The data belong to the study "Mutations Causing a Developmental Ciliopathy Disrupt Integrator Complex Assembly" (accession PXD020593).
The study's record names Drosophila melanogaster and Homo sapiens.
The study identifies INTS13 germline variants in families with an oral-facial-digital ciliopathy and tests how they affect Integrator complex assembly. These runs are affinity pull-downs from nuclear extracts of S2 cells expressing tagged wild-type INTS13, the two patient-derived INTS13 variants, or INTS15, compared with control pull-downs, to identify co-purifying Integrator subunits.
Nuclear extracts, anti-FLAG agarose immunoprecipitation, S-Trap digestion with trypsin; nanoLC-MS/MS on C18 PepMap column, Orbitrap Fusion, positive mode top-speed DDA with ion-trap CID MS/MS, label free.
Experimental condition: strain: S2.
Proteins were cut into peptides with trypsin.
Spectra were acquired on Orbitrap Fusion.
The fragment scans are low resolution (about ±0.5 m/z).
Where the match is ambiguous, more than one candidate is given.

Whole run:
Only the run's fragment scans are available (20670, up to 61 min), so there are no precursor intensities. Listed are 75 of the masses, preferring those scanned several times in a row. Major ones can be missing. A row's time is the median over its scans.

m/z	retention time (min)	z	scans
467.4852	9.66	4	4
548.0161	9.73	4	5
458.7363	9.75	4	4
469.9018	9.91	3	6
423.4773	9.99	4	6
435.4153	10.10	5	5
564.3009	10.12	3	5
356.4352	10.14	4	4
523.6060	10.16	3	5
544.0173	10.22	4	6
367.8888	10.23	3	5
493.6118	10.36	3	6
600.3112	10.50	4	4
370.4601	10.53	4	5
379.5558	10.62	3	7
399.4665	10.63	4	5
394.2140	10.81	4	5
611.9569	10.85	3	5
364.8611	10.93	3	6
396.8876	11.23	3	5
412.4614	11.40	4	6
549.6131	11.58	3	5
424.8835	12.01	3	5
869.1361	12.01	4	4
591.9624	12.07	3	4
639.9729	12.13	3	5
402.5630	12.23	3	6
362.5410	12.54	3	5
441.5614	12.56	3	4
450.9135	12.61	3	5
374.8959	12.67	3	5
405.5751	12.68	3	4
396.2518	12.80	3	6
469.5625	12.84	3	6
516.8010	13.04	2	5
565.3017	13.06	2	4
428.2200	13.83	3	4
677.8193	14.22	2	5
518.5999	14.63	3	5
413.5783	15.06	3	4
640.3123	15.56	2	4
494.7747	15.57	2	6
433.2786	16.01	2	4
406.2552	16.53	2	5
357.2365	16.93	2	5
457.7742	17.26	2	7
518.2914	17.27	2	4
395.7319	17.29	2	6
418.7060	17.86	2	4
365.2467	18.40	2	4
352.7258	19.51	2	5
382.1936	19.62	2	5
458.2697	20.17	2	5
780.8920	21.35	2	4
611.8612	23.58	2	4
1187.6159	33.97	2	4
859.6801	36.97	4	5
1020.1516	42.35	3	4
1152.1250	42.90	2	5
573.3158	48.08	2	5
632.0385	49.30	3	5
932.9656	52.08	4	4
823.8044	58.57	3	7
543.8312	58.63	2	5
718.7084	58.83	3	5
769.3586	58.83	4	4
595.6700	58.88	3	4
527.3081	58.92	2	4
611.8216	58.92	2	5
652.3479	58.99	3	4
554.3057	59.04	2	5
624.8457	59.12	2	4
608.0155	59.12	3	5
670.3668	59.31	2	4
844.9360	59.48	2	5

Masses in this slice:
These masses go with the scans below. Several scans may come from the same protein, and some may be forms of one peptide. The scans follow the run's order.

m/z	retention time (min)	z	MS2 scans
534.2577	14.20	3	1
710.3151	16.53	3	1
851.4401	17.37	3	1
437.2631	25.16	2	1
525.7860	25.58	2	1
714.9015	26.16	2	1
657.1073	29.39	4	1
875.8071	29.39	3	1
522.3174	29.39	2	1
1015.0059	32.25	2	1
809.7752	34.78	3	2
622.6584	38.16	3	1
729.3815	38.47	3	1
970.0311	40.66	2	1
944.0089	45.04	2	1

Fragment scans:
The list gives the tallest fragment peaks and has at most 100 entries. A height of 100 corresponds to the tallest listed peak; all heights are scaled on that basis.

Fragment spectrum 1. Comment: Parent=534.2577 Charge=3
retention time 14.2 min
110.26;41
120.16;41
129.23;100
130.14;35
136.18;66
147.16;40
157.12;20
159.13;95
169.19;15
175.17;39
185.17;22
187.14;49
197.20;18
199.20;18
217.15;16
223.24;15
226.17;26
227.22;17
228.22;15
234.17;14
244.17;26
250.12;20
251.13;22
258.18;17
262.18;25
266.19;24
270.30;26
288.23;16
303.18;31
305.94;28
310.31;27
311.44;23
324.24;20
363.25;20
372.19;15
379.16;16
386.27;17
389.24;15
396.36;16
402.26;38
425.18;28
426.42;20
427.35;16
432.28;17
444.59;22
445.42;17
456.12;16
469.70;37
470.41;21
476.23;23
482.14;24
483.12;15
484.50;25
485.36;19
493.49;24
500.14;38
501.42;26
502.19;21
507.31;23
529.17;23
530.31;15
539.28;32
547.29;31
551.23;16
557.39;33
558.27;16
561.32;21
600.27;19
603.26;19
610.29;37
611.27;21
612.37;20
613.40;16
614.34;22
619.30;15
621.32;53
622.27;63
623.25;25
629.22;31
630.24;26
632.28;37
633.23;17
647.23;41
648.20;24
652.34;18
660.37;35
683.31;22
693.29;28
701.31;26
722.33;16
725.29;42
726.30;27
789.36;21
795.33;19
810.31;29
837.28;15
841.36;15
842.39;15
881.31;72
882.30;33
Fragment matches:
mz,ion
147.16,y1
262.18,y2
425.18,y3
621.32,y5
722.33,y6
837.28,y7
266.19,b2
379.16,b3
507.31,b4
622.27,b5
693.29,b6
539.28,b10^2
110.26,imm(H)
136.18,imm(Y)
623.25,b5+i
Ranked matches:
  HQLQDAADTPVYDK | almost certain, 99%
Protein: THO complex subunit 2 (tho2, E2QCS8)

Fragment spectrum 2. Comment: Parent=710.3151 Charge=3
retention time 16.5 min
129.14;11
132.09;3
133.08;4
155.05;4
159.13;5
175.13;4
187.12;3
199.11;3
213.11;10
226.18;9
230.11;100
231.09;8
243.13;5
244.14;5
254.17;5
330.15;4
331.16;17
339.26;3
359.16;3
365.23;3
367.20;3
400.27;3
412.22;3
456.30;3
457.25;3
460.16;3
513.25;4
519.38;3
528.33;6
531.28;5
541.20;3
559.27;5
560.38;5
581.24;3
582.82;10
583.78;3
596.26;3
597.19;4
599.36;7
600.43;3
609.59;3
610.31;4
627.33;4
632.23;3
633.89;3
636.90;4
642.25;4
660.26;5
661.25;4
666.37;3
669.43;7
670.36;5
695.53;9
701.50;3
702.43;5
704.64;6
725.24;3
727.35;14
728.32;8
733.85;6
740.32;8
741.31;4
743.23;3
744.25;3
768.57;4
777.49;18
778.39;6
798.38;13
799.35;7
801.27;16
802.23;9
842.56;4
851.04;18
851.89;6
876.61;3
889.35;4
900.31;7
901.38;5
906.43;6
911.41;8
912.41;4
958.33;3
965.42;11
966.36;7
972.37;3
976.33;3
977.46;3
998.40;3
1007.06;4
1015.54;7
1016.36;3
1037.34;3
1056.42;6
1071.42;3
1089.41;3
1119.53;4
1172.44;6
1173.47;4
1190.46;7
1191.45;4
Fragment matches:
mz,ion
175.13,y1
581.24,y4
744.25,y5
801.27,y6
777.49,y13^2
851.04,y14^2
187.12,b2
977.46,b9
727.35,y5-NH3
159.13,a2
728.32,y5-NH3+i
802.23,y6+i
Ranked matches:
  VSNQFSEANDHVGYENYR | almost certain, 99%
Protein: THO complex subunit 2 (tho2, E2QCS8)

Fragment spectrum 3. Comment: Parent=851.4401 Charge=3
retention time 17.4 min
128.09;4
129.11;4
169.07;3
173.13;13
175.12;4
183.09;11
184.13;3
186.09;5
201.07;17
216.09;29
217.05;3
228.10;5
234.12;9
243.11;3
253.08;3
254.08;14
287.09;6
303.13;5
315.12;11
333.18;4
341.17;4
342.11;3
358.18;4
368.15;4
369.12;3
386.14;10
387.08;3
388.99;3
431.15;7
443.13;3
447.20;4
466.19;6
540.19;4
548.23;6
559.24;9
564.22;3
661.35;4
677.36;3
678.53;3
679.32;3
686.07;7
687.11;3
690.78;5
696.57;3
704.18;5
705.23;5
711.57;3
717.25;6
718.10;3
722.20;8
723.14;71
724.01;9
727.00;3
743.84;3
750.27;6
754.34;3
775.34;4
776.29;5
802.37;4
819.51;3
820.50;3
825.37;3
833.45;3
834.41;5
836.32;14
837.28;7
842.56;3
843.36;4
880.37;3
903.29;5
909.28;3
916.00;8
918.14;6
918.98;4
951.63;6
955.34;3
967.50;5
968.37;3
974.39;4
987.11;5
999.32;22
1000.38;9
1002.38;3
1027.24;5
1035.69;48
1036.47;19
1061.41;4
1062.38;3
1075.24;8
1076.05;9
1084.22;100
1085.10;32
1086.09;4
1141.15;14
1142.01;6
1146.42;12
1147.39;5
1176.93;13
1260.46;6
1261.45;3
Fragment matches:
mz,ion
234.12,y2
333.18,y3
447.20,y4
548.23,y5
661.35,y6
974.39,y9
1061.41,y10
802.37,y16^2
916.00,y18^2
951.63,y19^2
987.11,y20^2
1035.69,y21^2
1084.22,y22^2
723.14,y22^3
1141.15,y23^2
1176.93,y24^2
201.07,b2
386.14,b4
722.20,b8
216.09,y2-H2O
315.12,y3-H2O
1075.24,y22-H2O^2
183.09,b2-H2O
254.08,b3-H2O
368.15,b4-H2O
173.13,a2
387.08,b4+i
1062.38,y10+i
Ranked matches:
  VTANPPAAARPDAASTSAQNLTNVSK | almost certain, 99%
Protein: Over compensating males, isoform A (ocm, Q9W198)

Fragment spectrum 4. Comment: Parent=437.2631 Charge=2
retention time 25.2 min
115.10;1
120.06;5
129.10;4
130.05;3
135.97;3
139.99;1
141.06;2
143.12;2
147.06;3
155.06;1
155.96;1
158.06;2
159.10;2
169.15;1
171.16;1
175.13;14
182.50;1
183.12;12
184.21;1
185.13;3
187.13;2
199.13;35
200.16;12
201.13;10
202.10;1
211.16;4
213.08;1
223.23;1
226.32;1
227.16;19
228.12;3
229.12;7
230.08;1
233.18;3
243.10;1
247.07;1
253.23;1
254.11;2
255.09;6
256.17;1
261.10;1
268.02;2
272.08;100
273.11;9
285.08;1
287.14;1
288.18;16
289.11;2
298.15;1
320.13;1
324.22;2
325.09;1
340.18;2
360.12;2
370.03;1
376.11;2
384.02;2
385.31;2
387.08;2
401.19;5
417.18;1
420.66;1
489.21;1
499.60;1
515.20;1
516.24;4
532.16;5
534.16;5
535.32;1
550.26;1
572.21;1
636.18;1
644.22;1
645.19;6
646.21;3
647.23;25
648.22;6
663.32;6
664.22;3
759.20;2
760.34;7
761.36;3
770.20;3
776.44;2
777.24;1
Fragment matches:
mz,ion
175.13,y1
272.08,y2
534.16,y4
647.23,y5
760.34,y6
227.16,b2
340.18,b3
254.11,y2-H2O
255.09,y2-NH3
516.24,y4-H2O
199.13,a2
120.06,imm(F)
535.32,y4+i
648.22,y5+i
761.36,y6+i
Ranked matches:
  ILLFDPR | almost certain, 99%
Protein: Over compensating males, isoform A (ocm, Q9W198)

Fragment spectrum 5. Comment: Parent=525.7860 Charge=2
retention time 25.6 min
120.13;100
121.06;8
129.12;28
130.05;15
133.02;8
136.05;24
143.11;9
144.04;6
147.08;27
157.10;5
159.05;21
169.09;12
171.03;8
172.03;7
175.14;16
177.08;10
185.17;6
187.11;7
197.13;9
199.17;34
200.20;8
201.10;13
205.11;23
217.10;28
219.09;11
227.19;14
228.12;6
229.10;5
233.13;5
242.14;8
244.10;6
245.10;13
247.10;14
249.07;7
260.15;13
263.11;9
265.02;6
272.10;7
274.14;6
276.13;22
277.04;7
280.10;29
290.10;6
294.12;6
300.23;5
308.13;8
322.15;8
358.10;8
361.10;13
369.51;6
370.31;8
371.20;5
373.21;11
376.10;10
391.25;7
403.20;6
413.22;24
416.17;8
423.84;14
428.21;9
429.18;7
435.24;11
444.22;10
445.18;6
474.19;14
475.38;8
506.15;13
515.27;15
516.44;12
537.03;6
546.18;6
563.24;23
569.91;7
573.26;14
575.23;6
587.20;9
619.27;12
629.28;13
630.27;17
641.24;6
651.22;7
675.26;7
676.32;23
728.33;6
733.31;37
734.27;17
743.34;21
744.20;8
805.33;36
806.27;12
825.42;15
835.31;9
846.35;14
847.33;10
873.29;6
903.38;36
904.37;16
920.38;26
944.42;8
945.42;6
Fragment matches:
mz,ion
147.08,y1
260.15,y2
373.21,y3
444.22,y4
573.26,y5
733.31,y6
846.35,y7
423.84,y7^2
903.38,y8
205.11,b2
242.14,y2-H2O
187.11,b2-H2O
300.23,b3-H2O
177.08,a2
290.10,a3
734.27,y6+i
Ranked matches:
  FGLC[+57.0215]EALLK | almost certain, 99%
Protein: THO complex subunit 2 (tho2, E2QCS8)

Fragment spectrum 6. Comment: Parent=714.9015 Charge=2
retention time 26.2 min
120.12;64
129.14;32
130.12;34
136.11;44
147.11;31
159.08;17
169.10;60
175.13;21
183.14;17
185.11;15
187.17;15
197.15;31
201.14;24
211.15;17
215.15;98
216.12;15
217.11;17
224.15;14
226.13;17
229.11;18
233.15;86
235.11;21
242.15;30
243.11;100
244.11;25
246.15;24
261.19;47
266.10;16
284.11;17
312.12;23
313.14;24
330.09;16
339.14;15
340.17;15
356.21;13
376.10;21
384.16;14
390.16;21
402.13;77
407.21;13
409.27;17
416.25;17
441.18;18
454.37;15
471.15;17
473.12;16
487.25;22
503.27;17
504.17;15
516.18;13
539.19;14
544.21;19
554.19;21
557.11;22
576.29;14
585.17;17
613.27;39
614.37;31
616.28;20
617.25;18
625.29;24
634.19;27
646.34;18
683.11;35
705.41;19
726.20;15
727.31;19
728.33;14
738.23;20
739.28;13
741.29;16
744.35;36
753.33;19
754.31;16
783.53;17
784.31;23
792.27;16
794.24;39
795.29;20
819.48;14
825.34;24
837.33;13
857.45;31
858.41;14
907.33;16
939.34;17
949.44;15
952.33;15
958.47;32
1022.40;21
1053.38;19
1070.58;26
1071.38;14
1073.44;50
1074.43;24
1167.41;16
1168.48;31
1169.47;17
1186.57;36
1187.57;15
Fragment matches:
mz,ion
147.11,y1
246.15,y2
416.25,y4
487.25,y5
616.28,y6
744.35,y7
857.45,y8
958.47,y9
1073.44,y10
1186.57,y11
243.11,b2
356.21,b3
471.15,b4
129.14,y1-H2O
229.11,y2-NH3
727.31,y7-NH3
554.19,b5-H2O
215.15,a2
544.21,a5
858.41,y8+i
1074.43,y10+i
1187.57,y11+i
Ranked matches:
  LEIDTLQEAGIVK | almost certain, 99%
Protein: THO complex subunit 2 (tho2, E2QCS8)

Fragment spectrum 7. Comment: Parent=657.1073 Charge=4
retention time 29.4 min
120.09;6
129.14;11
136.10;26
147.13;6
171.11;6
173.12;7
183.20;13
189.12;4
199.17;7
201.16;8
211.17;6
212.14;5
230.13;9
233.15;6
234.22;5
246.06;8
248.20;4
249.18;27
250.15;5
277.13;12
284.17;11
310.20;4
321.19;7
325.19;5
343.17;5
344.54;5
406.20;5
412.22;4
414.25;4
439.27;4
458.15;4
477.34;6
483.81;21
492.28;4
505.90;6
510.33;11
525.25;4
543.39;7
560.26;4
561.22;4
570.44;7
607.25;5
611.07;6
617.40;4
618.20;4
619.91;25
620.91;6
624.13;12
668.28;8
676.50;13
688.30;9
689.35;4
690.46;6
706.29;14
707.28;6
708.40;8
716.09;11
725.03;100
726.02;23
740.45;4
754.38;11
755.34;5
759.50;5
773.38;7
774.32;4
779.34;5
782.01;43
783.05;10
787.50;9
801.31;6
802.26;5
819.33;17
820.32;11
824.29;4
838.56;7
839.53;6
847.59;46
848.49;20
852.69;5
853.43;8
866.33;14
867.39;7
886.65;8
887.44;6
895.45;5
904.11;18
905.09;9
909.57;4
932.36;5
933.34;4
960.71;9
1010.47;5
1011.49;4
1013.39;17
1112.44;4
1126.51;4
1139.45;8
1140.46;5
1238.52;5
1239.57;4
Fragment matches:
mz,ion
147.13,y1
321.19,y3
458.15,y4
668.28,y6
824.29,y7
1010.47,y9
1139.45,y10
1238.52,y11
619.91,y11^2
676.50,y12^2
725.03,y13^2
483.81,y13^3
782.01,y14^2
847.59,y15^2
904.11,y16^2
960.71,y17^2
277.13,b2
406.20,b3
477.34,b4
706.29,b6
819.33,b7
932.36,b8
129.14,y1-H2O
716.09,y13-H2O^2
560.26,b5-H2O
688.30,b6-H2O
249.18,a2
136.10,imm(Y)
707.28,b6+i
820.32,b7+i
1011.49,y9+i
1140.46,y10+i
1239.57,y11+i
Ranked matches:
  YLEATQLIMNPIVESVRPLHSSK | almost certain, 99%
Protein: THO complex subunit 2 (tho2, E2QCS8)

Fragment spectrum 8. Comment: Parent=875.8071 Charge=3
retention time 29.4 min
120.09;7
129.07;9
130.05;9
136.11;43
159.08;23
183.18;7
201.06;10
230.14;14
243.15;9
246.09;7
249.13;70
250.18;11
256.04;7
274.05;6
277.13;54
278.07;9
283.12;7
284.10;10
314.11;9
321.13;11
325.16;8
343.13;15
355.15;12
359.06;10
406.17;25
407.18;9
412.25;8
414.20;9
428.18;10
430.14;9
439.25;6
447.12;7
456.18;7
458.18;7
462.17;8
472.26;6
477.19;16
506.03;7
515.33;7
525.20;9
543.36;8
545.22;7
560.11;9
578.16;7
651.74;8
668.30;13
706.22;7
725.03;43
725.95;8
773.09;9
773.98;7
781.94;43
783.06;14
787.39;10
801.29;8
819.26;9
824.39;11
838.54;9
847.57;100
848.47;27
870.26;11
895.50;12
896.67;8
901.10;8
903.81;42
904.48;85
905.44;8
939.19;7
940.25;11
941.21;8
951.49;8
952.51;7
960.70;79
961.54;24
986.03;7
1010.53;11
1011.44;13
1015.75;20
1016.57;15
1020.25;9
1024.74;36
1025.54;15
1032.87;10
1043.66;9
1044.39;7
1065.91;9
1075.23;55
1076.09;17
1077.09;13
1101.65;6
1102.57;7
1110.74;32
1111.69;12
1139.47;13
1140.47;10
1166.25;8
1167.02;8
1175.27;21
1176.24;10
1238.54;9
Same neutral mass as scan 7, in a different charge state and at about the same time. Shared peaks include scan 7's y9, y10, y11, y13^2, y14^2, y15^2, y16^2 and y17^2.
Fragment matches:
mz,ion
321.13,y3
458.18,y4
668.30,y6
824.39,y7
1010.53,y9
506.03,y9^2
1139.47,y10
1238.54,y11
725.03,y13^2
781.94,y14^2
847.57,y15^2
904.48,y16^2
960.70,y17^2
1024.74,y18^2
1075.23,y19^2
1110.74,y20^2
1175.27,y21^2
277.13,b2
406.17,b3
477.19,b4
578.16,b5
706.22,b6
819.26,b7
129.07,y1-H2O
1101.65,y20-H2O^2
249.13,a2
136.11,imm(Y)
407.18,b3+i
1140.47,y10+i
Ranked matches:
  YLEATQLIMNPIVESVRPLHSSK | almost certain, 99%
Protein: THO complex subunit 2 (tho2, E2QCS8)

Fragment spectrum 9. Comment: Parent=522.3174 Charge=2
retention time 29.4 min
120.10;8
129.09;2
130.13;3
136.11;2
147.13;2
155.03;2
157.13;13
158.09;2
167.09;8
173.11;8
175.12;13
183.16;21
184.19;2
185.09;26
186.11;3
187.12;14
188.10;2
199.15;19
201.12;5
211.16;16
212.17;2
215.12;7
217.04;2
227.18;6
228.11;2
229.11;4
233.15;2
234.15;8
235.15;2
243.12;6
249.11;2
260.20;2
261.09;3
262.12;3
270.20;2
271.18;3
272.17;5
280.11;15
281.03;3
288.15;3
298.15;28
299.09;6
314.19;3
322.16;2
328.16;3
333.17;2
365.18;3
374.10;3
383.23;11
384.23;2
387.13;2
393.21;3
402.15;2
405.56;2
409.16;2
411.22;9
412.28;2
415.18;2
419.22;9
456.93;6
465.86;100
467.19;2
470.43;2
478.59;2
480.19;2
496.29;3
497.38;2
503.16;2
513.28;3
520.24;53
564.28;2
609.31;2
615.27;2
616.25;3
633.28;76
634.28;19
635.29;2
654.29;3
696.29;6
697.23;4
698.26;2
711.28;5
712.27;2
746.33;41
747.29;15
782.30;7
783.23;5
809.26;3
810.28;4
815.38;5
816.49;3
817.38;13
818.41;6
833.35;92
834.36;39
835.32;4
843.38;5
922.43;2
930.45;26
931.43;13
Fragment matches:
mz,ion
175.12,y1
288.15,y2
419.22,y3
520.24,y4
633.28,y5
746.33,y6
833.35,y7
930.45,y8
465.86,y8^2
211.16,b2
298.15,b3
411.22,b4
157.13,y1-H2O
271.18,y2-NH3
815.38,y7-H2O
280.11,b3-H2O
393.21,b4-H2O
183.16,a2
383.23,a4
496.29,a5
412.28,b4+i
634.28,y5+i
747.29,y6+i
834.36,y7+i
931.43,y8+i
Ranked matches:
  LPSIITMLR | almost certain, 99%
Protein: THO complex subunit 2 (tho2, E2QCS8)

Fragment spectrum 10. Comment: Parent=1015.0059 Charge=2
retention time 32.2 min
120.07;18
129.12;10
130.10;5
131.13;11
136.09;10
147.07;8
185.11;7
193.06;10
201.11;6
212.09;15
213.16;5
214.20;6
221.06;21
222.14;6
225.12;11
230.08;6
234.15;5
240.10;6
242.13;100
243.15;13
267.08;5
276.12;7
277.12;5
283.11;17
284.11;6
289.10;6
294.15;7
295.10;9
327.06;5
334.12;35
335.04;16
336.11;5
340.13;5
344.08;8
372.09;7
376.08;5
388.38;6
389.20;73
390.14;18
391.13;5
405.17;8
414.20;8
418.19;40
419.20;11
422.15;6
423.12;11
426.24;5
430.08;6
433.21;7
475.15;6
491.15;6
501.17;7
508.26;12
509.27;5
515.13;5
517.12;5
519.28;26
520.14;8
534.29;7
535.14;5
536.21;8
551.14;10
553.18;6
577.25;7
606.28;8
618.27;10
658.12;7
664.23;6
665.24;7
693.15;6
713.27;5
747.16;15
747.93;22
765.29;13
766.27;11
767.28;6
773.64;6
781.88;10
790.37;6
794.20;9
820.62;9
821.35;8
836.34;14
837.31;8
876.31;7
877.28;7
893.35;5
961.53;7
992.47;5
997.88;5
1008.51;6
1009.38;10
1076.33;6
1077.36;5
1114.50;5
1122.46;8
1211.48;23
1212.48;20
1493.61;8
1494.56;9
Fragment matches:
mz,ion
147.07,y1
234.15,y2
418.19,y4
618.27,y6
765.29,y7
836.34,y8
1114.50,y10
1211.48,y11
606.28,y11^2
821.35,y15^2
242.13,b2
389.20,b3
536.21,b4
129.12,y1-H2O
501.17,y5-H2O
225.12,b2-NH3
372.09,b3-NH3
214.20,a2
508.26,a4
790.37,a7
519.28,y5 or b4-NH3
120.07,imm(F)
136.09,imm(Y)
390.14,b3+i
419.20,y4+i
837.31,y8+i
1212.48,y11+i
Ranked matches:
  LQFFPNAPYDAFVTPSSK | almost certain, 99%
Protein: Over compensating males, isoform A (ocm, Q9W198)

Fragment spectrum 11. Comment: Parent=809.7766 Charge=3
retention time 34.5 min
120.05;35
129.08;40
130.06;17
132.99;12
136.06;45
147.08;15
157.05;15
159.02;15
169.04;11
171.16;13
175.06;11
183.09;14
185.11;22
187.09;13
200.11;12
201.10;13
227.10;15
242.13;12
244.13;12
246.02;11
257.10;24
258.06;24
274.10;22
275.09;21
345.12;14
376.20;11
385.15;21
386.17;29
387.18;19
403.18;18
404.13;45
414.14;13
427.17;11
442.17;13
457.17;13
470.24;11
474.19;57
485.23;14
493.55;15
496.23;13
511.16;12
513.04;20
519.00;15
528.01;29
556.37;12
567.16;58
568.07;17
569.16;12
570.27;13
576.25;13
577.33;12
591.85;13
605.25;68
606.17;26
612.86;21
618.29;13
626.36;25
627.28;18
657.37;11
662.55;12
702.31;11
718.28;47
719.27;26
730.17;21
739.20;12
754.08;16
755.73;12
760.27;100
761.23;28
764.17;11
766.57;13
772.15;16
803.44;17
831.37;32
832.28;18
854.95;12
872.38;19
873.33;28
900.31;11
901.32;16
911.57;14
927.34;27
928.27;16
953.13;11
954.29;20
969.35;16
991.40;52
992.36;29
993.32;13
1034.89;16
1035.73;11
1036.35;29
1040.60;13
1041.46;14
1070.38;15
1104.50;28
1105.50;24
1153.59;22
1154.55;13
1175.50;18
Fragment matches:
mz,ion
147.08,y1
275.09,y2
403.18,y3
474.19,y4
605.25,y5
718.28,y6
831.37,y7
991.40,y8
1104.50,y9
1175.50,y10
901.32,y16^2
242.13,b2
442.17,b4
626.36,b6
969.35,b9
485.23,b9^2
1153.59,b11
662.55,b13^2
129.08,y1-H2O
257.10,y2-H2O
385.15,y3-H2O
457.17,y4-NH3
606.17,y5+i
719.27,y6+i
832.28,y7+i
992.36,y8+i
1105.50,y9+i
1154.55,b11+i
Ranked matches:
  LKEALANNDLAVAIC[+57.0215]LLMAQQK | almost certain, 99%
Protein: THO complex subunit 2 (tho2, E2QCS8)

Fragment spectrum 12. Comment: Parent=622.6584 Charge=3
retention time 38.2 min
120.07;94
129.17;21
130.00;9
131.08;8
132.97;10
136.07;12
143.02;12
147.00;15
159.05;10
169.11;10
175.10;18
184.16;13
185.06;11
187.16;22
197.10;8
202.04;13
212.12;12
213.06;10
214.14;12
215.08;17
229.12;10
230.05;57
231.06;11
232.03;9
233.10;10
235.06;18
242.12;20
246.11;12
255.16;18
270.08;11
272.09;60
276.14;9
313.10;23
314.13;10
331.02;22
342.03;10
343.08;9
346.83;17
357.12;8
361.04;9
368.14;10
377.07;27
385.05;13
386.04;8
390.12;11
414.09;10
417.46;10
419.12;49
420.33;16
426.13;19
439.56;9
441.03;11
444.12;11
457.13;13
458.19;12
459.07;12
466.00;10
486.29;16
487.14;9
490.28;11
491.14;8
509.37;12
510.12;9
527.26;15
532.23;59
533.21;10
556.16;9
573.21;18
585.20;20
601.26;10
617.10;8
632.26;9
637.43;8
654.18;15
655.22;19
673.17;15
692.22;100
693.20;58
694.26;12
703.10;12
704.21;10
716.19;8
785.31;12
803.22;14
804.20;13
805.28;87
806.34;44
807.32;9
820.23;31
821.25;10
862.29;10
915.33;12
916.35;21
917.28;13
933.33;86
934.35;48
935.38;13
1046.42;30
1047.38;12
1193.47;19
Fragment matches:
mz,ion
175.10,y1
272.09,y2
419.12,y3
532.23,y4
692.22,y5
805.28,y6
1046.42,y8
1193.47,y9
230.05,b2
331.02,b3
444.12,b4
673.17,b6
820.23,b7
655.22,b6-H2O
916.35,y7-NH3 or b8-NH3
933.33,y7 or b8
120.07,imm(F)
533.21,y4+i
693.20,y5+i
806.34,y6+i
821.25,b7+i
1047.38,y8+i
Ranked matches:
  NDTITQFLQLC[+57.0215]LFPR | almost certain, 99%
Protein: THO complex subunit 2 (tho2, E2QCS8)

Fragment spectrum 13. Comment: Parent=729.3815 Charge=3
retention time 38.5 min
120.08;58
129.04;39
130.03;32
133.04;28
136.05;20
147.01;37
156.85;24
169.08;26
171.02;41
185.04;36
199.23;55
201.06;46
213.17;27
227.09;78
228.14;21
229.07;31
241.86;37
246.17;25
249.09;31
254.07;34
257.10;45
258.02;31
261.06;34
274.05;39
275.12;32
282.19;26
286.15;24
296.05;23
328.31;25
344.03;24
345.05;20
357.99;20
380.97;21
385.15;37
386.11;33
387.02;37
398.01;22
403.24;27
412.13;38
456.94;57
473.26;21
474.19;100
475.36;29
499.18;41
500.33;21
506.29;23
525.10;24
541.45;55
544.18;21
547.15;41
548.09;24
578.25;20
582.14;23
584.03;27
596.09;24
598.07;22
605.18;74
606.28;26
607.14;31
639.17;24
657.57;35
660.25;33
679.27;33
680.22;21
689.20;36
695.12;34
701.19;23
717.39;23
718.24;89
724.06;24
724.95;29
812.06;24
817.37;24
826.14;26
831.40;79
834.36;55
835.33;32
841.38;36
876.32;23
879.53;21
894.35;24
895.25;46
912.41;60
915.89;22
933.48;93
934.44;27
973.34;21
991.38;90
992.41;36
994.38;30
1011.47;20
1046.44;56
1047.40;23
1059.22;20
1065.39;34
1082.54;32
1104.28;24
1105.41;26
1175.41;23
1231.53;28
Relative to scan 11, this peptide measures about 241.19 Da lighter. Recurring here: scan 11's y2, y3, y4, y5, y6, y7, y8 and y10. Moved by the same mass: scan 11's b4 to 201.06 (b2 here), b6 to 385.15 (b4 here), b11 to 912.41 (b9 here).
Fragment matches:
mz,ion
147.01,y1
275.12,y2
403.24,y3
474.19,y4
605.18,y5
718.24,y6
831.40,y7
991.38,y8
1175.41,y10
201.06,b2
385.15,b4
499.18,b5
841.38,b8
912.41,b9
1011.47,b10
506.29,b10^2
1082.54,b11
129.04,y1-H2O
257.10,y2-H2O
296.05,b3-H2O
894.35,b9-H2O
286.15,a3
475.36,y4+i
606.28,y5+i
992.41,y8+i
Ranked matches:
  EALANNDLAVAIC[+57.0215]LLMAQQK | almost certain, 99%
Protein: THO complex subunit 2 (tho2, E2QCS8)

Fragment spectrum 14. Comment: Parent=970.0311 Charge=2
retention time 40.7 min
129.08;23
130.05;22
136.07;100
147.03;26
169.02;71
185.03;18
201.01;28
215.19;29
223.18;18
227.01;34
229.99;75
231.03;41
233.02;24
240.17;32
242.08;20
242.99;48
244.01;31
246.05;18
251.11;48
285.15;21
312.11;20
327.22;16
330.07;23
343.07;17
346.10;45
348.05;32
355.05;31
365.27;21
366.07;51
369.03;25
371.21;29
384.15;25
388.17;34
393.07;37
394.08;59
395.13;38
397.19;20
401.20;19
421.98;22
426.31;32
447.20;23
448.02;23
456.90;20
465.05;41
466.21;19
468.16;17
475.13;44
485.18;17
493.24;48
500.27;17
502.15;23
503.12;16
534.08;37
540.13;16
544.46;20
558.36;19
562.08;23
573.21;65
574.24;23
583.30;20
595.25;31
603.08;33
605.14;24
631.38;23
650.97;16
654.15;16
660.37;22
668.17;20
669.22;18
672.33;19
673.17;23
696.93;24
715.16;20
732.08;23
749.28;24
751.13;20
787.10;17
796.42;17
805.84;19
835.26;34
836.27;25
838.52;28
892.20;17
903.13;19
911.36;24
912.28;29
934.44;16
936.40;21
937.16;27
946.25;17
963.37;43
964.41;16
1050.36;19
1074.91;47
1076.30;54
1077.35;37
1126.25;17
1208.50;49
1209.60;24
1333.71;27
Fragment matches:
mz,ion
147.03,y1
388.17,y3
502.15,y4
573.21,y5
672.33,y6
835.26,y7
963.37,y8
1076.30,y9
595.25,y10^2
1333.71,y12
251.11,b2
493.24,b4
129.08,y1-H2O
242.08,y2-H2O
371.21,y3-NH3
485.18,y4-NH3
233.02,b2-H2O
346.10,b3-H2O
475.13,b4-H2O
574.24,y5+i
964.41,y8+i
1077.35,y9+i
Ranked matches:
  YSIELSGLLQYVANQLK | almost certain, 99%
Protein: THO complex subunit 2 (tho2, E2QCS8)

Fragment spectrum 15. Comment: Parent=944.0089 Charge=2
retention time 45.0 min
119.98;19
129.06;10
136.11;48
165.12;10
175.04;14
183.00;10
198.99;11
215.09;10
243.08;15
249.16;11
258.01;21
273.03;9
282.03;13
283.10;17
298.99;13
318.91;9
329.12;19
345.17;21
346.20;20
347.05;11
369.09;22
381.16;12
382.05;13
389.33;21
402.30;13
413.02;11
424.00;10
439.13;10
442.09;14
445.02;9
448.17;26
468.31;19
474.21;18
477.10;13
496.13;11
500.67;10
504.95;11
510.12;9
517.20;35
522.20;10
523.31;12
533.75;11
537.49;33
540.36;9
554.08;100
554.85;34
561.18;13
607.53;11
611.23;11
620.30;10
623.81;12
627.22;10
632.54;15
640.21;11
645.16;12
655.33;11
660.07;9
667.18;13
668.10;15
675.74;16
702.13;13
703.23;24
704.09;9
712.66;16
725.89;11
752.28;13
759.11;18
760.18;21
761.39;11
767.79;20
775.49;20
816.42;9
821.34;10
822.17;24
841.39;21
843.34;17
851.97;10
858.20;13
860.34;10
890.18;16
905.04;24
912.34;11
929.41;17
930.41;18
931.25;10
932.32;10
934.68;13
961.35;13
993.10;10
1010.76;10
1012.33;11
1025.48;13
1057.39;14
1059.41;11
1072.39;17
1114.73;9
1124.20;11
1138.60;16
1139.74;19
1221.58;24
Fragment matches:
mz,ion
175.04,y1
389.33,y3
517.20,y4
703.23,y5
816.42,y6
929.41,y7
1057.39,y8
282.03,b3
369.09,b4
554.08,b6
667.18,b7
136.11,imm(Y)
704.09,y5+i
Ranked matches:
  [-17.0265]-QGISNAIYQLLWQTLR | almost certain, 99%
Protein: THO complex subunit 2 (tho2, E2QCS8)

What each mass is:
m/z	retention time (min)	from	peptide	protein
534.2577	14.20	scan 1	HQLQDAADTPVYDK	tho2
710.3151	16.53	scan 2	VSNQFSEANDHVGYENYR	tho2
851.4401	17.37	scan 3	VTANPPAAARPDAASTSAQNLTNVSK	ocm
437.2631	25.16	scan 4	ILLFDPR	ocm
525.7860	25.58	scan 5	FGLC[+57.0215]EALLK	tho2
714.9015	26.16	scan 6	LEIDTLQEAGIVK	tho2
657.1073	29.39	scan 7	YLEATQLIMNPIVESVRPLHSSK	tho2
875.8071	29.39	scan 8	YLEATQLIMNPIVESVRPLHSSK	tho2
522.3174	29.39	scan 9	LPSIITMLR	tho2
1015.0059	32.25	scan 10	LQFFPNAPYDAFVTPSSK	ocm
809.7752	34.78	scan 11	LKEALANNDLAVAIC[+57.0215]LLMAQQK	tho2
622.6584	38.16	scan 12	NDTITQFLQLC[+57.0215]LFPR	tho2
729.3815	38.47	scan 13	EALANNDLAVAIC[+57.0215]LLMAQQK	tho2
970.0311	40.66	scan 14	YSIELSGLLQYVANQLK	tho2
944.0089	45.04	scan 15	[-17.0265]-QGISNAIYQLLWQTLR	tho2

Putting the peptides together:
- Scans 1, 2, 5, 6, 7, 8, 9, 11, 12, 13, 14 and 15: 11 peptides of THO complex subunit 2 (tho2, E2QCS8). These scans cover residues 82-95, 101-116, 187-199, 402-410, 714-730, 790-811, 859-867, 914-936, 1039-1053 and 1144-1161 of its 1642 residues.
- Scans 3, 4 and 10: 3 peptides of Over compensating males, isoform A (ocm, Q9W198). These scans cover residues 74-80, 1622-1639 and 2053-2078 of its 2175 residues.